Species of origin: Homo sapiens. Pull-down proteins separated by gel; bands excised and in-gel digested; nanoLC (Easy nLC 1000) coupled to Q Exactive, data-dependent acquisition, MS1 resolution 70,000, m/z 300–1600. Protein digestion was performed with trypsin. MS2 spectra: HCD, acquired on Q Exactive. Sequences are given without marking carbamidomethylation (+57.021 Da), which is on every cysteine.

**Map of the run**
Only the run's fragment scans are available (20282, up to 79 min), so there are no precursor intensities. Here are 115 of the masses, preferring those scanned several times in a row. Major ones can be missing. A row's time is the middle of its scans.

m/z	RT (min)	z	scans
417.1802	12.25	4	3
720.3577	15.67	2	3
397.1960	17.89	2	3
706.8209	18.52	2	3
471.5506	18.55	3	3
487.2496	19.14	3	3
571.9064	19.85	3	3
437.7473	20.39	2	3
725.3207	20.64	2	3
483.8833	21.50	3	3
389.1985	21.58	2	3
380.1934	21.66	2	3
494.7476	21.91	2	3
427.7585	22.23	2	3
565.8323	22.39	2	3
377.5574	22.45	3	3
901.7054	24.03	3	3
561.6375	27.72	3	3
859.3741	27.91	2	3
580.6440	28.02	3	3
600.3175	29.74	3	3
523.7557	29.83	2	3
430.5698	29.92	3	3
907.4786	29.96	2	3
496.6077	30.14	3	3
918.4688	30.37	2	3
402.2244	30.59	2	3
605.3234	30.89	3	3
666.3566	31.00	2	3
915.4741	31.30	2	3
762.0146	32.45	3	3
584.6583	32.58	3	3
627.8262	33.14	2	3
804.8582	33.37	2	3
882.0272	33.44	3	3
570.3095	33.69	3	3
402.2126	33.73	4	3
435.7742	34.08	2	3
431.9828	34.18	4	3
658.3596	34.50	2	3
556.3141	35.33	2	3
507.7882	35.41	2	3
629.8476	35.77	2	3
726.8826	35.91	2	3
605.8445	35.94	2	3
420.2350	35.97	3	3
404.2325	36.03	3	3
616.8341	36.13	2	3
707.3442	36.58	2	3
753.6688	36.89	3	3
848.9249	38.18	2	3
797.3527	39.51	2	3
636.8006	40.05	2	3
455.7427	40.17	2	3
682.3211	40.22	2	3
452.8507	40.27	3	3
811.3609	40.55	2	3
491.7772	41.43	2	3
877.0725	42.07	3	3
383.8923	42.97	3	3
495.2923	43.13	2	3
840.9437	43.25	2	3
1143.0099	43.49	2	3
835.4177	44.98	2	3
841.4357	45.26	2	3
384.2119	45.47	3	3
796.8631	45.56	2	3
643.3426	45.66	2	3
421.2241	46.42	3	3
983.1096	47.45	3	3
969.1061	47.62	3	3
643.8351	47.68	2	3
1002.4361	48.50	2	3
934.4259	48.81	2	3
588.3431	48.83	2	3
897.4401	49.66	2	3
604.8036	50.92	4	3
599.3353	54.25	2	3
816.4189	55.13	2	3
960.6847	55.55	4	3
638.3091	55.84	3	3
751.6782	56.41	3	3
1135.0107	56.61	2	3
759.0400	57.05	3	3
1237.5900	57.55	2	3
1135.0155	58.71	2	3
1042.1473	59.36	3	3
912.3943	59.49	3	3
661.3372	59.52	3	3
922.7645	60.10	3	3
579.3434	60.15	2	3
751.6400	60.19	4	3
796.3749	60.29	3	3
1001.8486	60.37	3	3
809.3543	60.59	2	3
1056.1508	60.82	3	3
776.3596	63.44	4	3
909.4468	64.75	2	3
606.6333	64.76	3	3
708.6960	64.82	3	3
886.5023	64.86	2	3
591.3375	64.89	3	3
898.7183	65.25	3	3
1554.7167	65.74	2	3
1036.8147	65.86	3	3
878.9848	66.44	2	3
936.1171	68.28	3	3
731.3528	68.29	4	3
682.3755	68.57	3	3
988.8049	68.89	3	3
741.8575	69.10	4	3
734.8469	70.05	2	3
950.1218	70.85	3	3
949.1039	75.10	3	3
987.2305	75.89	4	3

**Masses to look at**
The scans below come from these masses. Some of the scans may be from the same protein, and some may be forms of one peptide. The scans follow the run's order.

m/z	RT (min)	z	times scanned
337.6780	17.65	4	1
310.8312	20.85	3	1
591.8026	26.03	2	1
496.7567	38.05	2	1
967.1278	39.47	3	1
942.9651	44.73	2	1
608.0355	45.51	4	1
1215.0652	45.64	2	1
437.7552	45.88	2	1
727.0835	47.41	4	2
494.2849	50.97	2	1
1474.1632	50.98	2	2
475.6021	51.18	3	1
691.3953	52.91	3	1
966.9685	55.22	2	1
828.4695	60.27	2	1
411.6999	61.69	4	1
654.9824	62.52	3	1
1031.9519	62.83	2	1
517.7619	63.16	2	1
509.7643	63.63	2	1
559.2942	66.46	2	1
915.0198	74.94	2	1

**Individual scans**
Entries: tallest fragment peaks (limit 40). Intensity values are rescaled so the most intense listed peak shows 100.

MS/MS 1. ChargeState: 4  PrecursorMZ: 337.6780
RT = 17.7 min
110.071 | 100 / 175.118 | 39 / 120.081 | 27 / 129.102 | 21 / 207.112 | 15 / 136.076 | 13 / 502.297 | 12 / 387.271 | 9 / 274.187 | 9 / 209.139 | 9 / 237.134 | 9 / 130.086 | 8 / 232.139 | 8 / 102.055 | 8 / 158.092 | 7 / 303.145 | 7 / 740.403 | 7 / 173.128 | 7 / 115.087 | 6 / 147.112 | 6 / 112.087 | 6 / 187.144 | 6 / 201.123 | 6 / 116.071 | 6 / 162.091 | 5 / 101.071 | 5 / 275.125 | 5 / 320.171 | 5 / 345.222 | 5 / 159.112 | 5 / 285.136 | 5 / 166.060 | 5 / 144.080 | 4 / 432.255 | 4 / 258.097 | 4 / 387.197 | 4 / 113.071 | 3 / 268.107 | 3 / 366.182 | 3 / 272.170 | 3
Assignment: SFHHVTHDLVR
Confidence in the match: 0.99
Protein: Transformation/transcription domain-associated protein (TRRAP, Q9Y4A5)
Interpreted peaks: y1 = 175.118, y2 = 274.187, y3 = 387.271, y4 = 502.297, y6 = 740.403, y1-NH3 = 158.092, a2 = 207.112, internal-VT-CO = 173.128, internal-VT = 201.123, internal-HV-CO = 209.139, internal-HV = 237.134, internal-HH = 275.125, internal-FH = 285.136, Imm-H = 110.071, Imm-R-NH3 = 112.087, Imm-F = 120.081

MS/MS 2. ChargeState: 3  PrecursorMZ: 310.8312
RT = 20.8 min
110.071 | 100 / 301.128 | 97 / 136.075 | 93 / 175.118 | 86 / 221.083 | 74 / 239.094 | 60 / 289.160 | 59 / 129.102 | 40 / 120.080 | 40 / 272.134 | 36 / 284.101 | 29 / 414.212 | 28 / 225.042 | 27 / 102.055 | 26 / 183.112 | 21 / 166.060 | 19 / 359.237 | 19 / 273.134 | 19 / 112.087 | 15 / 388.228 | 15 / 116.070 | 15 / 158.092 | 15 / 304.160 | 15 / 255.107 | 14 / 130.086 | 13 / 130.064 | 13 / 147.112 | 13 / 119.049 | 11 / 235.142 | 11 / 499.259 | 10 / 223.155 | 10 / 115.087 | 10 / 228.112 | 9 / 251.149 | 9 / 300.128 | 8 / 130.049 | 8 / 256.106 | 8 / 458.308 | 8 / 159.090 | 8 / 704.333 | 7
Assignment: YHIEVNR
Confidence in the match: 0.75
Interpreted peaks: y1 = 175.118, y2 = 289.160, y3 = 388.228, b2 = 301.128, b3 = 414.212, y1-NH3 = 158.092, y4-H2O = 499.259, a2 = 273.134, internal-HI-CO = 223.155, internal-HI = 251.149, Imm-E = 102.055, Imm-H = 110.071, Imm-R-NH3 = 112.087, Imm-Y = 136.075

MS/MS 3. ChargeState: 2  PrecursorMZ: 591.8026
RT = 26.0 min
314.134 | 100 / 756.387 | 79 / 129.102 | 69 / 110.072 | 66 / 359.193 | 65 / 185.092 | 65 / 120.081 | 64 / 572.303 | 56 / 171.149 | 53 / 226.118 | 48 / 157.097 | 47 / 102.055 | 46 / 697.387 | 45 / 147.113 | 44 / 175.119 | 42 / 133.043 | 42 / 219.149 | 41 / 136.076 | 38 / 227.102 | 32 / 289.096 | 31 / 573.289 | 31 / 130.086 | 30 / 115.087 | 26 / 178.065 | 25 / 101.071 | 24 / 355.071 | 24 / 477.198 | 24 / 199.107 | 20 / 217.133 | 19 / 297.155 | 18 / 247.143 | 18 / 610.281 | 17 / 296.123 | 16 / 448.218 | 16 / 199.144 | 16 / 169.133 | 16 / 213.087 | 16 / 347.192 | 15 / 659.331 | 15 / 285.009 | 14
Assignment: SPELPSPQAEK
Confidence in the match: 0.99
Protein: Mitochondrial disaggregase (CLPB, Q9H078)
Interpreted peaks: y1 = 147.113, y3 = 347.192, y5 = 572.303, y6 = 659.331, y7 = 756.387, b2 = 185.092, b3 = 314.134, y1-H2O = 129.102, y1-NH3 = 130.086, b3-H2O = 296.123, a2 = 157.097, internal-PQA = 297.155, internal-PSPQAE = 610.281, Imm-Q = 101.071, Imm-E = 102.055

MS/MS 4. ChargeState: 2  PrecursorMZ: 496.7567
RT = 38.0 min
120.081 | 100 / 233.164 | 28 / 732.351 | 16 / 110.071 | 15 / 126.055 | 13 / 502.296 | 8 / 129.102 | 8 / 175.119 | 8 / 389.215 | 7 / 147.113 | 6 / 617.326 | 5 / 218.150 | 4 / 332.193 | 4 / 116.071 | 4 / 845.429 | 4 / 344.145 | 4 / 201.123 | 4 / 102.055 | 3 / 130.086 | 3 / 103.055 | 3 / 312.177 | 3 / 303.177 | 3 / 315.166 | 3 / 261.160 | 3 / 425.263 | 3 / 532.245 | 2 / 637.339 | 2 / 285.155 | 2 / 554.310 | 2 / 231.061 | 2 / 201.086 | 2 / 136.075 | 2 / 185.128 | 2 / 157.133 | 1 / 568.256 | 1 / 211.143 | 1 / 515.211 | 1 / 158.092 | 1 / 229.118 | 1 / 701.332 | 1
Assignment: FLDDLGNAK
Confidence in the match: 0.99
Protein: BAG family molecular chaperone regulator 2 (BAG2, O95816)
Interpreted peaks: y1 = 147.113, y2 = 218.150, y3 = 332.193, y4 = 389.215, y5 = 502.296, y6 = 617.326, y7 = 732.351, y8 = 845.429, b2 = 261.160, y1-H2O = 129.102, y1-NH3 = 130.086, y2-NH3 = 201.123, y3-NH3 = 315.166, a2 = 233.164, internal-LD = 229.118, internal-DD = 231.061, internal-LGN = 285.155, internal-LDD = 344.145, Imm-F = 120.081

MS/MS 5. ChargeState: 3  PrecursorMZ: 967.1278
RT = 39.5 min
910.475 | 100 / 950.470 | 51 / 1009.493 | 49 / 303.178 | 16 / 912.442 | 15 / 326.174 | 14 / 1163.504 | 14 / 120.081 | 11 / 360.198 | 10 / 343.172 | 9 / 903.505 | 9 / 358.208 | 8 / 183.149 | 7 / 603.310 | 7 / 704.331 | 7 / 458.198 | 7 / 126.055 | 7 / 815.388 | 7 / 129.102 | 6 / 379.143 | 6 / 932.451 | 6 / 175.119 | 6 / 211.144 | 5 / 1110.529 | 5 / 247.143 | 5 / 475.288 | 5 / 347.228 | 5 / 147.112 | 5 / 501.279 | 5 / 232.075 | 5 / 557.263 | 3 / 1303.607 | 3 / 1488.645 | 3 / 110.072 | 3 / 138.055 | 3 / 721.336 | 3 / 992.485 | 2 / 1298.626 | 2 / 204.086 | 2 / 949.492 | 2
Assignment: not identified

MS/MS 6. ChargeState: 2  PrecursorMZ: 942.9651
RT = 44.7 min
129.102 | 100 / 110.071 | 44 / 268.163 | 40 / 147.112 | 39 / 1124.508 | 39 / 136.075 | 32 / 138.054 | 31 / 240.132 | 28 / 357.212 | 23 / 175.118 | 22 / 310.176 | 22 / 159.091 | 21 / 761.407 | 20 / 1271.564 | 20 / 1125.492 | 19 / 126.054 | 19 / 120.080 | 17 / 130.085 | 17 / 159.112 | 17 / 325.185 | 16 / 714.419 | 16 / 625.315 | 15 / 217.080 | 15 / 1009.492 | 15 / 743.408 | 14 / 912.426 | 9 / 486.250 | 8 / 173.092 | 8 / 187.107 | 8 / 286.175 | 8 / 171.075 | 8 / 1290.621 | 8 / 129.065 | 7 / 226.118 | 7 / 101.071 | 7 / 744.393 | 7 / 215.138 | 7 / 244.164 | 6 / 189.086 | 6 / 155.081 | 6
Assignment: ATLAEKFPDATDSEVYK
Confidence in the match: 0.99
Protein: Ras GTPase-activating-like protein IQGAP3 (IQGAP3, Q86VI3)
Interpreted peaks: y1 = 147.112, y2 = 310.176, y5 = 625.315, y8 = 912.426, y10 = 1124.508, y11 = 1271.564, b2 = 173.092, b3 = 286.175, b4 = 357.212, b5 = 486.250, b7 = 761.407, y1-H2O = 129.102, y1-NH3 = 130.085, b2-H2O = 155.081, b3-H2O = 268.163, b7-H2O = 743.408, b7-NH3 = 744.393, internal-TD-CO = 189.086, internal-TL = 215.138, internal-TD = 217.080, Imm-F = 120.080, Imm-Y = 136.075

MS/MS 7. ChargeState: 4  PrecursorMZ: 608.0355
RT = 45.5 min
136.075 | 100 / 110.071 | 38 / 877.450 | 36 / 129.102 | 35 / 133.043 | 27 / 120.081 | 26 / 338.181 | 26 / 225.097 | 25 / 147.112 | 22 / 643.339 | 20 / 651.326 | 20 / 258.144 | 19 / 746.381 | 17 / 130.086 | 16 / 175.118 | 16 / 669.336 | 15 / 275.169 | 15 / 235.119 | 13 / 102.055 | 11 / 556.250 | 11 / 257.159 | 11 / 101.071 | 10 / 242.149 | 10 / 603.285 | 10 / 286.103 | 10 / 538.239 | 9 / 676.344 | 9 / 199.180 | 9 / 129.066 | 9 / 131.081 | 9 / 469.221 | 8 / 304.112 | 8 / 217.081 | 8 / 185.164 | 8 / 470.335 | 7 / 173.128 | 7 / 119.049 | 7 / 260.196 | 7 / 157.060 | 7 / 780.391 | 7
Assignment: SHLMSLYSACSSEVPHGPVDQK
Confidence in the match: 0.90
Protein: BAG family molecular chaperone regulator 2 (BAG2, O95816)
Interpreted peaks: y1 = 147.112, y2 = 275.169, y6 = 643.339, y7 = 780.391, y8 = 877.450, b2 = 225.097, b3 = 338.181, b4 = 469.221, b5 = 556.250, b6 = 669.336, y1-H2O = 129.102, y1-NH3 = 130.086, y2-H2O = 257.159, y2-NH3 = 258.144, b5-H2O = 538.239, b6-H2O = 651.326, internal-SE = 217.081, internal-PH = 235.119, internal-SSE-H2O = 286.103, internal-SSE = 304.112, internal-PHGPVD = 603.285, Imm-Q = 101.071, Imm-E = 102.055, Imm-H = 110.071, Imm-C(cam) = 133.043, Imm-Y = 136.075

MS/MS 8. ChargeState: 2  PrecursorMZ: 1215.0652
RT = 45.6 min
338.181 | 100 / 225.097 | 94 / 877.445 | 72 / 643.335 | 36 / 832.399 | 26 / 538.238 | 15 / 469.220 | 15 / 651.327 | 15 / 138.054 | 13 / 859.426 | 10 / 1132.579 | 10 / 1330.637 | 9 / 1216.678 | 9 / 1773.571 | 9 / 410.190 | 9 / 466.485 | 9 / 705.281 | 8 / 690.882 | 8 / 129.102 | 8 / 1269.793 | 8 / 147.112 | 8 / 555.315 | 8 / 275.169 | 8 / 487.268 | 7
The same neutral mass as scan 7, in a different charge state and at about the same time. Recurring here: scan 7's b2, b3, b4, y1, y2, y6 and y8.
Assignment: SHLMSLYSACSSEVPHGPVDQK
Confidence in the match: 0.90
Protein: BAG family molecular chaperone regulator 2 (BAG2, O95816)
Interpreted peaks: y1 = 147.112, y2 = 275.169, y6 = 643.335, y8 = 877.445, b2 = 225.097, b3 = 338.181, b4 = 469.220, b7 = 832.399, y1-H2O = 129.102, b5-H2O = 538.238, b6-H2O = 651.327

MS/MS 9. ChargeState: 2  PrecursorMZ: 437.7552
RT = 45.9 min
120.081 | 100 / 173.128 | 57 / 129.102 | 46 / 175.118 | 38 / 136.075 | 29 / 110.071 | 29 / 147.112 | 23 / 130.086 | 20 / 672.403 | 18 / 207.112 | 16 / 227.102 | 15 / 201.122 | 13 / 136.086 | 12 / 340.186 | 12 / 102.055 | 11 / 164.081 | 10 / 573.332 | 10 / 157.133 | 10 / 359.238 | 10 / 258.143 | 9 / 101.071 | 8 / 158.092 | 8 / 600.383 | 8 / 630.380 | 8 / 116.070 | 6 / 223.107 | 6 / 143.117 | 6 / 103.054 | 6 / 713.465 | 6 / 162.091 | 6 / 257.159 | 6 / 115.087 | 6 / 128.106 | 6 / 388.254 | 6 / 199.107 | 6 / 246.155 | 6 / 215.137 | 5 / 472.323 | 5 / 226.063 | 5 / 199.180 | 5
Assignment: FPEILQK
Confidence in the match: 0.85
Protein: Arginine--tRNA ligase, cytoplasmic (RARS1, P54136)
Interpreted peaks: y1 = 147.112, y3 = 388.254, y5 = 630.380, y1-H2O = 129.102, y1-NH3 = 130.086, y2-H2O = 257.159, y2-NH3 = 258.143, internal-PEI = 340.186, Imm-Q = 101.071, Imm-E = 102.055, Imm-F = 120.081

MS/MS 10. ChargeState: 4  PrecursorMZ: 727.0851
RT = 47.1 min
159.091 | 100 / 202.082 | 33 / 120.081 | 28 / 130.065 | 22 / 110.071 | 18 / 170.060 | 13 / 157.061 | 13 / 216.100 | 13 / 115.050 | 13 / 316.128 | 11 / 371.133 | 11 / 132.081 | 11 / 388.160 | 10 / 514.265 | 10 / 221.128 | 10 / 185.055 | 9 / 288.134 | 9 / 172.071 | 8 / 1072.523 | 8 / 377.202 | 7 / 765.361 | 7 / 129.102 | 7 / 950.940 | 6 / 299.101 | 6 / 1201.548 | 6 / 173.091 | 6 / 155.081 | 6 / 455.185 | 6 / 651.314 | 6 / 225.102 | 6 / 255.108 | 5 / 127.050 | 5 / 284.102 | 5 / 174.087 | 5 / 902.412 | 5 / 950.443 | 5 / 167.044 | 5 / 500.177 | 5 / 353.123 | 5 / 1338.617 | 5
Assignment: SNWEAGNTFTCSVLHEGLHNHHTEK
Confidence in the match: 0.90
Interpreted peaks: y3 = 377.202, y4 = 514.265, y5 = 651.314, y6 = 765.361, y7 = 902.412, y9 = 1072.523, y10 = 1201.548, y11 = 1338.617, b2 = 202.082, b3 = 388.160, y1-H2O = 129.102, b2-NH3 = 185.055, b3-NH3 = 371.133, b4-NH3 = 500.177, a2 = 174.087, internal-GN = 172.071, internal-WE-CO = 288.134, internal-WE = 316.128, Imm-H = 110.071, Imm-F = 120.081, Imm-W = 159.091

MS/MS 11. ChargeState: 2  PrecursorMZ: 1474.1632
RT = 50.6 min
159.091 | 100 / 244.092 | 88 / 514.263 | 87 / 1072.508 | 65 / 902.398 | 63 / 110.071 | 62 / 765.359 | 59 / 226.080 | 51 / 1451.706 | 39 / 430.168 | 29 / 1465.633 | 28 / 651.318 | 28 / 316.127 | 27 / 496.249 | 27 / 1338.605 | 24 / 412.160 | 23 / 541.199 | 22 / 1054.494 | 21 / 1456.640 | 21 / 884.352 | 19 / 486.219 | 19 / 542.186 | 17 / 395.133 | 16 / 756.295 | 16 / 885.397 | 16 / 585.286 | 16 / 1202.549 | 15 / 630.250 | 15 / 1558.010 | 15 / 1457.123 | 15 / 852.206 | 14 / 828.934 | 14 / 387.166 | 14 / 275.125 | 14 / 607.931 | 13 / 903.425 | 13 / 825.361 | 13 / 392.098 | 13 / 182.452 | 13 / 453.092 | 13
Assignment: (+42.01)-SNWEAGNTFTCSVLHEGLHNHHTEK
Confidence in the match: 0.35
Interpreted peaks: y4 = 514.263, y5 = 651.318, y6 = 765.359, y9 = 1072.508, y11 = 1338.605, y12 = 1451.706, b2 = 244.092, b3 = 430.168, b5 = 630.250, y4-H2O = 496.249, y7-NH3 = 885.397, y9-H2O = 1054.494, b2-H2O = 226.080, b3-H2O = 412.160, b4-H2O = 541.199, b4-NH3 = 542.186, b8-H2O = 884.352, precursor-NH3++ = 1465.633, internal-HH = 275.125, internal-WE = 316.127, internal-WEA = 387.166, Imm-H = 110.071, Imm-W = 159.091

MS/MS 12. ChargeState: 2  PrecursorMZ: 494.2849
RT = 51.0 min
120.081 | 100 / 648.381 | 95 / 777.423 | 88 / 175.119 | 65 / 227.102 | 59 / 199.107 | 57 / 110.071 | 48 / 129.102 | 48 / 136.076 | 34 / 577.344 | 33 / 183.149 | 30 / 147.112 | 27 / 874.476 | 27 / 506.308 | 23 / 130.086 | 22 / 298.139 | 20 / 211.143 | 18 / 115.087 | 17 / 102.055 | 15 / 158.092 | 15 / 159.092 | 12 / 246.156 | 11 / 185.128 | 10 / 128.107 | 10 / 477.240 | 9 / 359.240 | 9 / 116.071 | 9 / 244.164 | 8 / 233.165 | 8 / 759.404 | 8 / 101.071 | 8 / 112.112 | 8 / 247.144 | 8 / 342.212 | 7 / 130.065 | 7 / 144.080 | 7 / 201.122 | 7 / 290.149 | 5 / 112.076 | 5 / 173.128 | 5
Assignment: LPEAAFLAR
Confidence in the match: 0.99
Protein: Coatomer subunit beta' (COPB2, P35606)
Interpreted peaks: y1 = 175.119, y2 = 246.156, y3 = 359.240, y4 = 506.308, y5 = 577.344, y6 = 648.381, y7 = 777.423, y8 = 874.476, b2 = 211.143, y1-NH3 = 158.092, y3-NH3 = 342.212, a2 = 183.149, internal-LA = 185.128, internal-PE-CO = 199.107, internal-PE = 227.102, internal-AAF = 290.149, internal-PEA = 298.139, Imm-E = 102.055, Imm-F = 120.081

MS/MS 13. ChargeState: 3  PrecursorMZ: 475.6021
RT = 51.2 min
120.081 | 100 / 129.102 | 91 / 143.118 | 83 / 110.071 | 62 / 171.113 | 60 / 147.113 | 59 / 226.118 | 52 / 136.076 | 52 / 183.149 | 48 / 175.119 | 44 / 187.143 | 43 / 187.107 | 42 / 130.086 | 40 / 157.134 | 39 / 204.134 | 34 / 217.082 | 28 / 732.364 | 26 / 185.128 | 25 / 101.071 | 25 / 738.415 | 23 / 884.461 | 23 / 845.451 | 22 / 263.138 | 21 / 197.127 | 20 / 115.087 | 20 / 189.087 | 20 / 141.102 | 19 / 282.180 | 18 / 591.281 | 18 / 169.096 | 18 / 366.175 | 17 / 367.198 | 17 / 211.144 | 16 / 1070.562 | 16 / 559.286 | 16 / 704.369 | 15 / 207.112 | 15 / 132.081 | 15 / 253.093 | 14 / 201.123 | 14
Assignment: LGLAPQIHDLYGK
Confidence in the match: 0.99
Protein: Ras GTPase-activating-like protein IQGAP3 (IQGAP3, Q86VI3)
Interpreted peaks: y1 = 147.113, y2 = 204.134, y3 = 367.198, y6 = 732.364, y7 = 845.451, y9 = 1070.562, b2 = 171.113, y1-H2O = 129.102, y1-NH3 = 130.086, y2-NH3 = 187.107, a2 = 143.118, internal-LAP = 282.180, internal-IHD = 366.175, internal-PQIHDL = 704.369, Imm-Q = 101.071, Imm-H = 110.071, Imm-Y = 136.076

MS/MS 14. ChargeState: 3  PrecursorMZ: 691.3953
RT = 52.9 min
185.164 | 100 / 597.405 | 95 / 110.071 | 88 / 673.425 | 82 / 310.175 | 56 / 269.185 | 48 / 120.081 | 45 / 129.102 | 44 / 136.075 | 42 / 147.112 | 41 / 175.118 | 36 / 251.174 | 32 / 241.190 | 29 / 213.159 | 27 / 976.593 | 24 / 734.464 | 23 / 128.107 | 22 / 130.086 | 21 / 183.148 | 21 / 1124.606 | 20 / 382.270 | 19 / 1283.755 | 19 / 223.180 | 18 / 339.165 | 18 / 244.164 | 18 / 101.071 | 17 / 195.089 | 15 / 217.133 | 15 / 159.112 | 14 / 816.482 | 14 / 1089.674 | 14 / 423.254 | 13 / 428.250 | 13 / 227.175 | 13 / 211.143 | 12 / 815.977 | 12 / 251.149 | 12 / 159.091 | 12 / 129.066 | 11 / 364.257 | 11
Assignment: VINDPIHGHIELHPLLVR
Confidence in the match: 0.90
Protein: Deoxynucleoside triphosphate triphosphohydrolase SAMHD1 (SAMHD1, Q9Y3Z3)
Interpreted peaks: y1 = 175.118, y5 = 597.405, y6 = 734.464, y8 = 976.593, y9 = 1089.674, y11 = 1283.755, y14++ = 815.977, b2 = 213.159, b3-NH3 = 310.175, a2 = 185.164, internal-PI-CO = 183.148, internal-HG = 195.089, internal-PI = 211.143, internal-LL = 227.175, internal-IH = 251.149, Imm-H = 110.071, y14++ isotope = 816.482

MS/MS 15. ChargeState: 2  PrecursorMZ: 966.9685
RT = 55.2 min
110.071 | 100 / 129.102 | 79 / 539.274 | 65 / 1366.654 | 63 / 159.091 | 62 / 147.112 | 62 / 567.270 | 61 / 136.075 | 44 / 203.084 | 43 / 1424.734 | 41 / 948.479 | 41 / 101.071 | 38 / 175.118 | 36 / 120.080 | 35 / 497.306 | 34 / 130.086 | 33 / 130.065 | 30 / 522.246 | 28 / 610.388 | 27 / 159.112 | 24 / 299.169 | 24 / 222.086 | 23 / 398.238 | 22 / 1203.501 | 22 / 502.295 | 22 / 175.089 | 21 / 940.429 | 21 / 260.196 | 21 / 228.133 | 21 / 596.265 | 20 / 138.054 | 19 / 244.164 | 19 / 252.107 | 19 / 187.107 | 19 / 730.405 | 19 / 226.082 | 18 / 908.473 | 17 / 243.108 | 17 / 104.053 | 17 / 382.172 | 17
Assignment: MALNHPYFNDLDNQIK
Confidence in the match: 0.90
Protein: Cyclin-dependent kinase 1 (CDK1, P06493)
Interpreted peaks: y1 = 147.112, y2 = 260.196, y4 = 502.295, y6 = 730.405, y11 = 1366.654, b2 = 203.084, b5 = 567.270, y1-H2O = 129.102, y1-NH3 = 130.086, a2 = 175.089, a5 = 539.274, internal-LN = 228.133, internal-NQ = 243.108, internal-NH = 252.107, internal-ALN = 299.169, Imm-Q = 101.071, Imm-M = 104.053, Imm-H = 110.071, Imm-F = 120.080, Imm-Y = 136.075

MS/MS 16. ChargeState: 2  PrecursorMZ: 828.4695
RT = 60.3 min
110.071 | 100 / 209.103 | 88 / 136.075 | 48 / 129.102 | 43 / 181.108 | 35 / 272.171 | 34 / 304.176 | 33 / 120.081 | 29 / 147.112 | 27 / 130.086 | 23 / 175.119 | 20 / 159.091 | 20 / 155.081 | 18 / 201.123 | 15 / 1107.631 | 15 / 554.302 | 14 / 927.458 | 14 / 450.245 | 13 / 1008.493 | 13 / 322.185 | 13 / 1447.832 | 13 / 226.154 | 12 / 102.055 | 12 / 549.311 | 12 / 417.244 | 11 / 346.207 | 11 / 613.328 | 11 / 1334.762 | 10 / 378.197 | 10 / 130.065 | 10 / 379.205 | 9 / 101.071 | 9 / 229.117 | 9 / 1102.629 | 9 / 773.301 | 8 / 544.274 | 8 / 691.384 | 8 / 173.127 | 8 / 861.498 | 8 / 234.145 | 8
Assignment: HALGAVAQLLQHAAAGK
Confidence in the match: 0.99
Protein: Ras GTPase-activating-like protein IQGAP3 (IQGAP3, Q86VI3)
Interpreted peaks: y1 = 147.112, y4 = 346.207, y5 = 417.244, y6 = 554.302, y11 = 1107.631, y14 = 1334.762, y15 = 1447.832, b2 = 209.103, b3 = 322.185, b4 = 379.205, b5 = 450.245, b6 = 549.311, b9 = 861.498, b11 = 1102.629, b14++ = 691.384, y1-H2O = 129.102, y1-NH3 = 130.086, b3-H2O = 304.176, a2 = 181.108, Imm-Q = 101.071, Imm-H = 110.071

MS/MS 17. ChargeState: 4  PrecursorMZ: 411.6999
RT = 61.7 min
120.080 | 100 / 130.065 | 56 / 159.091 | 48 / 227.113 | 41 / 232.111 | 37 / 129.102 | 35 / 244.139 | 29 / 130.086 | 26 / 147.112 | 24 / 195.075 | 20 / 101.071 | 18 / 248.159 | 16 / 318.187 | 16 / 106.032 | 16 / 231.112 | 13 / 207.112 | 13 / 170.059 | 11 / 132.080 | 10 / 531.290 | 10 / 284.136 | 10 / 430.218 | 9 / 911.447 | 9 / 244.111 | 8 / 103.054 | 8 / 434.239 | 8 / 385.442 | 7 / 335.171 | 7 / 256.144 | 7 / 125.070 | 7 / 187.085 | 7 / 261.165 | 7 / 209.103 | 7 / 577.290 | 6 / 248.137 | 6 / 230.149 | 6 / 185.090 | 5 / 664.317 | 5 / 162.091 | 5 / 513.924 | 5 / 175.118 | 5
Assignment: KCIFMSETQSSPTK
Confidence in the match: 0.60
Protein: E3 SUMO-protein ligase PIAS2 (PIAS2, O75928), if the peptide is right
Interpreted peaks: y1 = 147.112, y2 = 248.159, y1-H2O = 129.102, y1-NH3 = 130.086, y2-H2O = 230.149, y8-H2O++ = 430.218, Imm-Q = 101.071, Imm-F = 120.080

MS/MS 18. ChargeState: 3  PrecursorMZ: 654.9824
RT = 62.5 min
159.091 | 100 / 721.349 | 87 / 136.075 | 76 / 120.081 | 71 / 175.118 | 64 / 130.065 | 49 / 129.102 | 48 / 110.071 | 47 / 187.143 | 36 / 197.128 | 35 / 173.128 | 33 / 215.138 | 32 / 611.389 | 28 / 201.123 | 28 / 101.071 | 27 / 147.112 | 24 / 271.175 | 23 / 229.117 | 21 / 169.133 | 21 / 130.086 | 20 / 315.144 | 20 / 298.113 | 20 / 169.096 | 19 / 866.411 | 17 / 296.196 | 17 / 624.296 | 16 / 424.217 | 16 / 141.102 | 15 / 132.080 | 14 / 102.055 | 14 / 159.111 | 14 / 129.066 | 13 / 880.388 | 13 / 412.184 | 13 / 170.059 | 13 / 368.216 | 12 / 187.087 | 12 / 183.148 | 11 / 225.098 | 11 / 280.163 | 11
Assignment: ITVEWQWNGQPAENYK
Confidence in the match: 0.90
Interpreted peaks: y1 = 147.112, y3 = 424.217, y5 = 624.296, y6 = 721.349, b2 = 215.138, y1-H2O = 129.102, y1-NH3 = 130.086, b2-H2O = 197.128, b3-H2O = 296.196, a2 = 187.143, internal-PAEN = 412.184, Imm-Q = 101.071, Imm-E = 102.055, Imm-Y = 136.075, Imm-W = 159.091

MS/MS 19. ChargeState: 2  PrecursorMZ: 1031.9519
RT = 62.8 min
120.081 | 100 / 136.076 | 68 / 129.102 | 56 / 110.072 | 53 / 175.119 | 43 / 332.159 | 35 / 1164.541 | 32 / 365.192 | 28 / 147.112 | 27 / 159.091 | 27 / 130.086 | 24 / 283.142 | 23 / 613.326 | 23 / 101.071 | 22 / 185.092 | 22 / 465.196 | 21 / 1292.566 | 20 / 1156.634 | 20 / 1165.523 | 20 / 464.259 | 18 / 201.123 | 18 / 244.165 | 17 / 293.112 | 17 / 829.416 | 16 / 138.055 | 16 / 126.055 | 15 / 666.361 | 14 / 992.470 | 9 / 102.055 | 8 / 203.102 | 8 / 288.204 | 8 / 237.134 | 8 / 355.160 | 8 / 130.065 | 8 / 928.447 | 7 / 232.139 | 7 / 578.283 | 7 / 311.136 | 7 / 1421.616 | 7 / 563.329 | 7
Assignment: TTFYEEQGDYYSQYIR
Confidence in the match: 0.99
Protein: Ras GTPase-activating-like protein IQGAP3 (IQGAP3, Q86VI3)
Interpreted peaks: y1 = 175.119, y2 = 288.204, y5 = 666.361, y6 = 829.416, y7 = 992.470, y9 = 1164.541, y10 = 1292.566, y11 = 1421.616, b2 = 203.102, b2-H2O = 185.092, b3-H2O = 332.159, internal-FY-CO = 283.142, internal-YE = 293.112, internal-FY = 311.136, Imm-Q = 101.071, Imm-E = 102.055, Imm-F = 120.081, Imm-Y = 136.076

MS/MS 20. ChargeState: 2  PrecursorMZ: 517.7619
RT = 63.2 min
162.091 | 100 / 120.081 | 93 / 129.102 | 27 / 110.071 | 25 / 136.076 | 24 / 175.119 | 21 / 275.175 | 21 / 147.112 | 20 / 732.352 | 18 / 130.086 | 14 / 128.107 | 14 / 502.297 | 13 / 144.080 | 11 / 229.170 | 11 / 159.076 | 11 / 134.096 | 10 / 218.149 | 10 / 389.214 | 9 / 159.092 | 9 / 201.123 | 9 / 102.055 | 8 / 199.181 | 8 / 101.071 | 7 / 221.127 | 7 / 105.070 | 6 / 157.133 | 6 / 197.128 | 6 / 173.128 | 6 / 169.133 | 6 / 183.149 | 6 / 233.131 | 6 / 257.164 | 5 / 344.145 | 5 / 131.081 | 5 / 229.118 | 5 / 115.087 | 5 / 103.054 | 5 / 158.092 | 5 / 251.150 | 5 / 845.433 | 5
Against scan 4, this peptide measures about 42.01 Da heavier. The peaks in common include scan 4's y1, y2, y4, y5, y7 and y8.
Assignment: (+42.01)-FLDDLGNAK
Confidence in the match: 0.90
Protein: BAG family molecular chaperone regulator 2 (BAG2, O95816)
Interpreted peaks: y1 = 147.112, y2 = 218.149, y4 = 389.214, y5 = 502.297, y7 = 732.352, y8 = 845.433, y1-H2O = 129.102, y1-NH3 = 130.086, y2-NH3 = 201.123, a1 = 162.091, a2 = 275.175, internal-LD = 229.118, internal-LDD = 344.145, Imm-F = 120.081

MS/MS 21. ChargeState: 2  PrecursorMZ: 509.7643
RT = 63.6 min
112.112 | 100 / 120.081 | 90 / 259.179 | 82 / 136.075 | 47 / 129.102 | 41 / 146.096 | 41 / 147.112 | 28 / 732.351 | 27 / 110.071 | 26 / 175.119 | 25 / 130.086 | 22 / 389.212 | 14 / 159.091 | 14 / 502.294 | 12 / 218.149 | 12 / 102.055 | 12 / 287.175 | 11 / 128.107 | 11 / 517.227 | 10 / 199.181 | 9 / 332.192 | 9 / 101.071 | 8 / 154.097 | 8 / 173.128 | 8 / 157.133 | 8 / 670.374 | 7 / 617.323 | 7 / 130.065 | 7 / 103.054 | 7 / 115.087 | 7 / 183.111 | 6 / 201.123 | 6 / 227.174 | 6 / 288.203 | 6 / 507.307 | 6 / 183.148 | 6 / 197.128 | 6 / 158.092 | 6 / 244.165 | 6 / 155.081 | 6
Against scan 4, the neutral mass is about 26.02 Da heavier. Shared peaks include scan 4's y1, y2, y3, y4, y5, y6 and y7. Shifted by that mass: that scan's b2 to 287.175.
Assignment: (+26.02)-FLDDLGNAK
Confidence in the match: 0.85
Protein: BAG family molecular chaperone regulator 2 (BAG2, O95816)
Interpreted peaks: y1 = 147.112, y2 = 218.149, y3 = 332.192, y4 = 389.212, y5 = 502.294, y6 = 617.323, y7 = 732.351, b2 = 287.175, b4 = 517.227, y1-H2O = 129.102, y1-NH3 = 130.086, y2-NH3 = 201.123, a1 = 146.096, a2 = 259.179, Imm-F = 120.081

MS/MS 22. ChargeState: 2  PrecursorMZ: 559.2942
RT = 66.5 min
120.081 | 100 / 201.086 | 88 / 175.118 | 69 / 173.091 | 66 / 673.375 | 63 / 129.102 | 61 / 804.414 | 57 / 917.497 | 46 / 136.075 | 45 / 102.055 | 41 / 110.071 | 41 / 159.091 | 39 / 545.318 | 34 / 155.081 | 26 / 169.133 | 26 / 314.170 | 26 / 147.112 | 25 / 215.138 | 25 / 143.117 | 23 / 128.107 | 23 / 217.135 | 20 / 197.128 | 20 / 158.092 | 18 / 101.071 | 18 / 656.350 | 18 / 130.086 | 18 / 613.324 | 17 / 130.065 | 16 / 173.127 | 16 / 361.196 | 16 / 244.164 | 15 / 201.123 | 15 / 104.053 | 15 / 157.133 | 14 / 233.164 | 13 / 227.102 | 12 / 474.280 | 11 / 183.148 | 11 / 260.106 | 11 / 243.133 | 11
Assignment: AELMQALWR
Confidence in the match: 0.99
Protein: Transformation/transcription domain-associated protein (TRRAP, Q9Y4A5)
Interpreted peaks: y1 = 175.118, y2 = 361.196, y3 = 474.280, y4 = 545.318, y5 = 673.375, y6 = 804.414, y7 = 917.497, b2 = 201.086, b3 = 314.170, y1-NH3 = 158.092, y5-NH3 = 656.350, a2 = 173.091, internal-EL-CO = 215.138, internal-EL = 243.133, internal-MQ = 260.106, Imm-Q = 101.071, Imm-E = 102.055, Imm-M = 104.053, Imm-W = 159.091

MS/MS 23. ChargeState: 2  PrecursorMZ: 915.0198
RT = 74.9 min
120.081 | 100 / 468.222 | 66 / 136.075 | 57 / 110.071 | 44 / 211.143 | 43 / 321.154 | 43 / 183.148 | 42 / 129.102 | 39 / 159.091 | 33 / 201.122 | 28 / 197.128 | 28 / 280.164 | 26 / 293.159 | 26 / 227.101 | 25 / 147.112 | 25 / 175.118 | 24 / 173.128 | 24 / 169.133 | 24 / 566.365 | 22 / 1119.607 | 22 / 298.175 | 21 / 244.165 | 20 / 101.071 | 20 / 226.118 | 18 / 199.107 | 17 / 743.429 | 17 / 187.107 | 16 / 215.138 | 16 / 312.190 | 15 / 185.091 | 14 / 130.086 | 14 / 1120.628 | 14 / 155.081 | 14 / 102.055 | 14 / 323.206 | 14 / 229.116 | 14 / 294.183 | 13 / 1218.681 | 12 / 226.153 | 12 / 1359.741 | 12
Assignment: LPLTWVLQNQQTFLK
Confidence in the match: 0.85
Protein: Transformation/transcription domain-associated protein (TRRAP, Q9Y4A5)
Interpreted peaks: y1 = 147.112, y9 = 1119.607, y10 = 1218.681, b2 = 211.143, y1-H2O = 129.102, y1-NH3 = 130.086, a2 = 183.148, internal-PLT-H2O = 294.183, internal-PLT = 312.190, Imm-Q = 101.071, Imm-F = 120.081, Imm-W = 159.091

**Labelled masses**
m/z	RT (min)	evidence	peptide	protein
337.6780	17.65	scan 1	SFHHVTHDLVR	TRRAP
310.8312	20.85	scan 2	YHIEVNR (uncertain)	-
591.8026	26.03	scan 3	SPELPSPQAEK	CLPB
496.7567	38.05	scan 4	FLDDLGNAK	BAG2
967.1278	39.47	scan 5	unlabelled	-
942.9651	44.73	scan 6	ATLAEKFPDATDSEVYK	IQGAP3
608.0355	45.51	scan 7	SHLMSLYSACSSEVPHGPVDQK	BAG2
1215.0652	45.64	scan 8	SHLMSLYSACSSEVPHGPVDQK	BAG2
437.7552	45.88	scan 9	FPEILQK	RARS1
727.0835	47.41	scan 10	SNWEAGNTFTCSVLHEGLHNHHTEK	-
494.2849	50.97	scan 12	LPEAAFLAR	COPB2
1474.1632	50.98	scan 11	(+42.01)-SNWEAGNTFTCSVLHEGLHNHHTEK (only a guess)	-
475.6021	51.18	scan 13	LGLAPQIHDLYGK	IQGAP3
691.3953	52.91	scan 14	VINDPIHGHIELHPLLVR	SAMHD1
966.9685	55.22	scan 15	MALNHPYFNDLDNQIK	CDK1
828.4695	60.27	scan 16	HALGAVAQLLQHAAAGK	IQGAP3
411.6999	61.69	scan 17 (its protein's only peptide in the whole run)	KCIFMSETQSSPTK (uncertain)	PIAS2, if the peptide is right (rests on one peptide)
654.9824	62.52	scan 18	ITVEWQWNGQPAENYK	-
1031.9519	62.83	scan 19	TTFYEEQGDYYSQYIR	IQGAP3
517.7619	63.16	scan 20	(+42.01)-FLDDLGNAK	BAG2
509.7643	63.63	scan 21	(+26.02)-FLDDLGNAK	BAG2
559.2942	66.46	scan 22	AELMQALWR	TRRAP
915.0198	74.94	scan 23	LPLTWVLQNQQTFLK	TRRAP

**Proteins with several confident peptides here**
- Scans 1, 22 and 23: 3 peptides of Transformation/transcription domain-associated protein (TRRAP, Q9Y4A5). These scans cover residues 870-878, 1171-1185 and 1237-1247 of its 3859 residues.
- Scans 4, 7, 8, 20 and 21: 2 peptides of BAG family molecular chaperone regulator 2 (BAG2, O95816). These scans cover residues 124-154 of its 211 residues.
- Scans 6, 13, 16 and 19: 4 peptides of Ras GTPase-activating-like protein IQGAP3 (IQGAP3, Q86VI3). These scans cover residues 152-164, 1153-1169, 1207-1223 and 1498-1513 of its 1631 residues.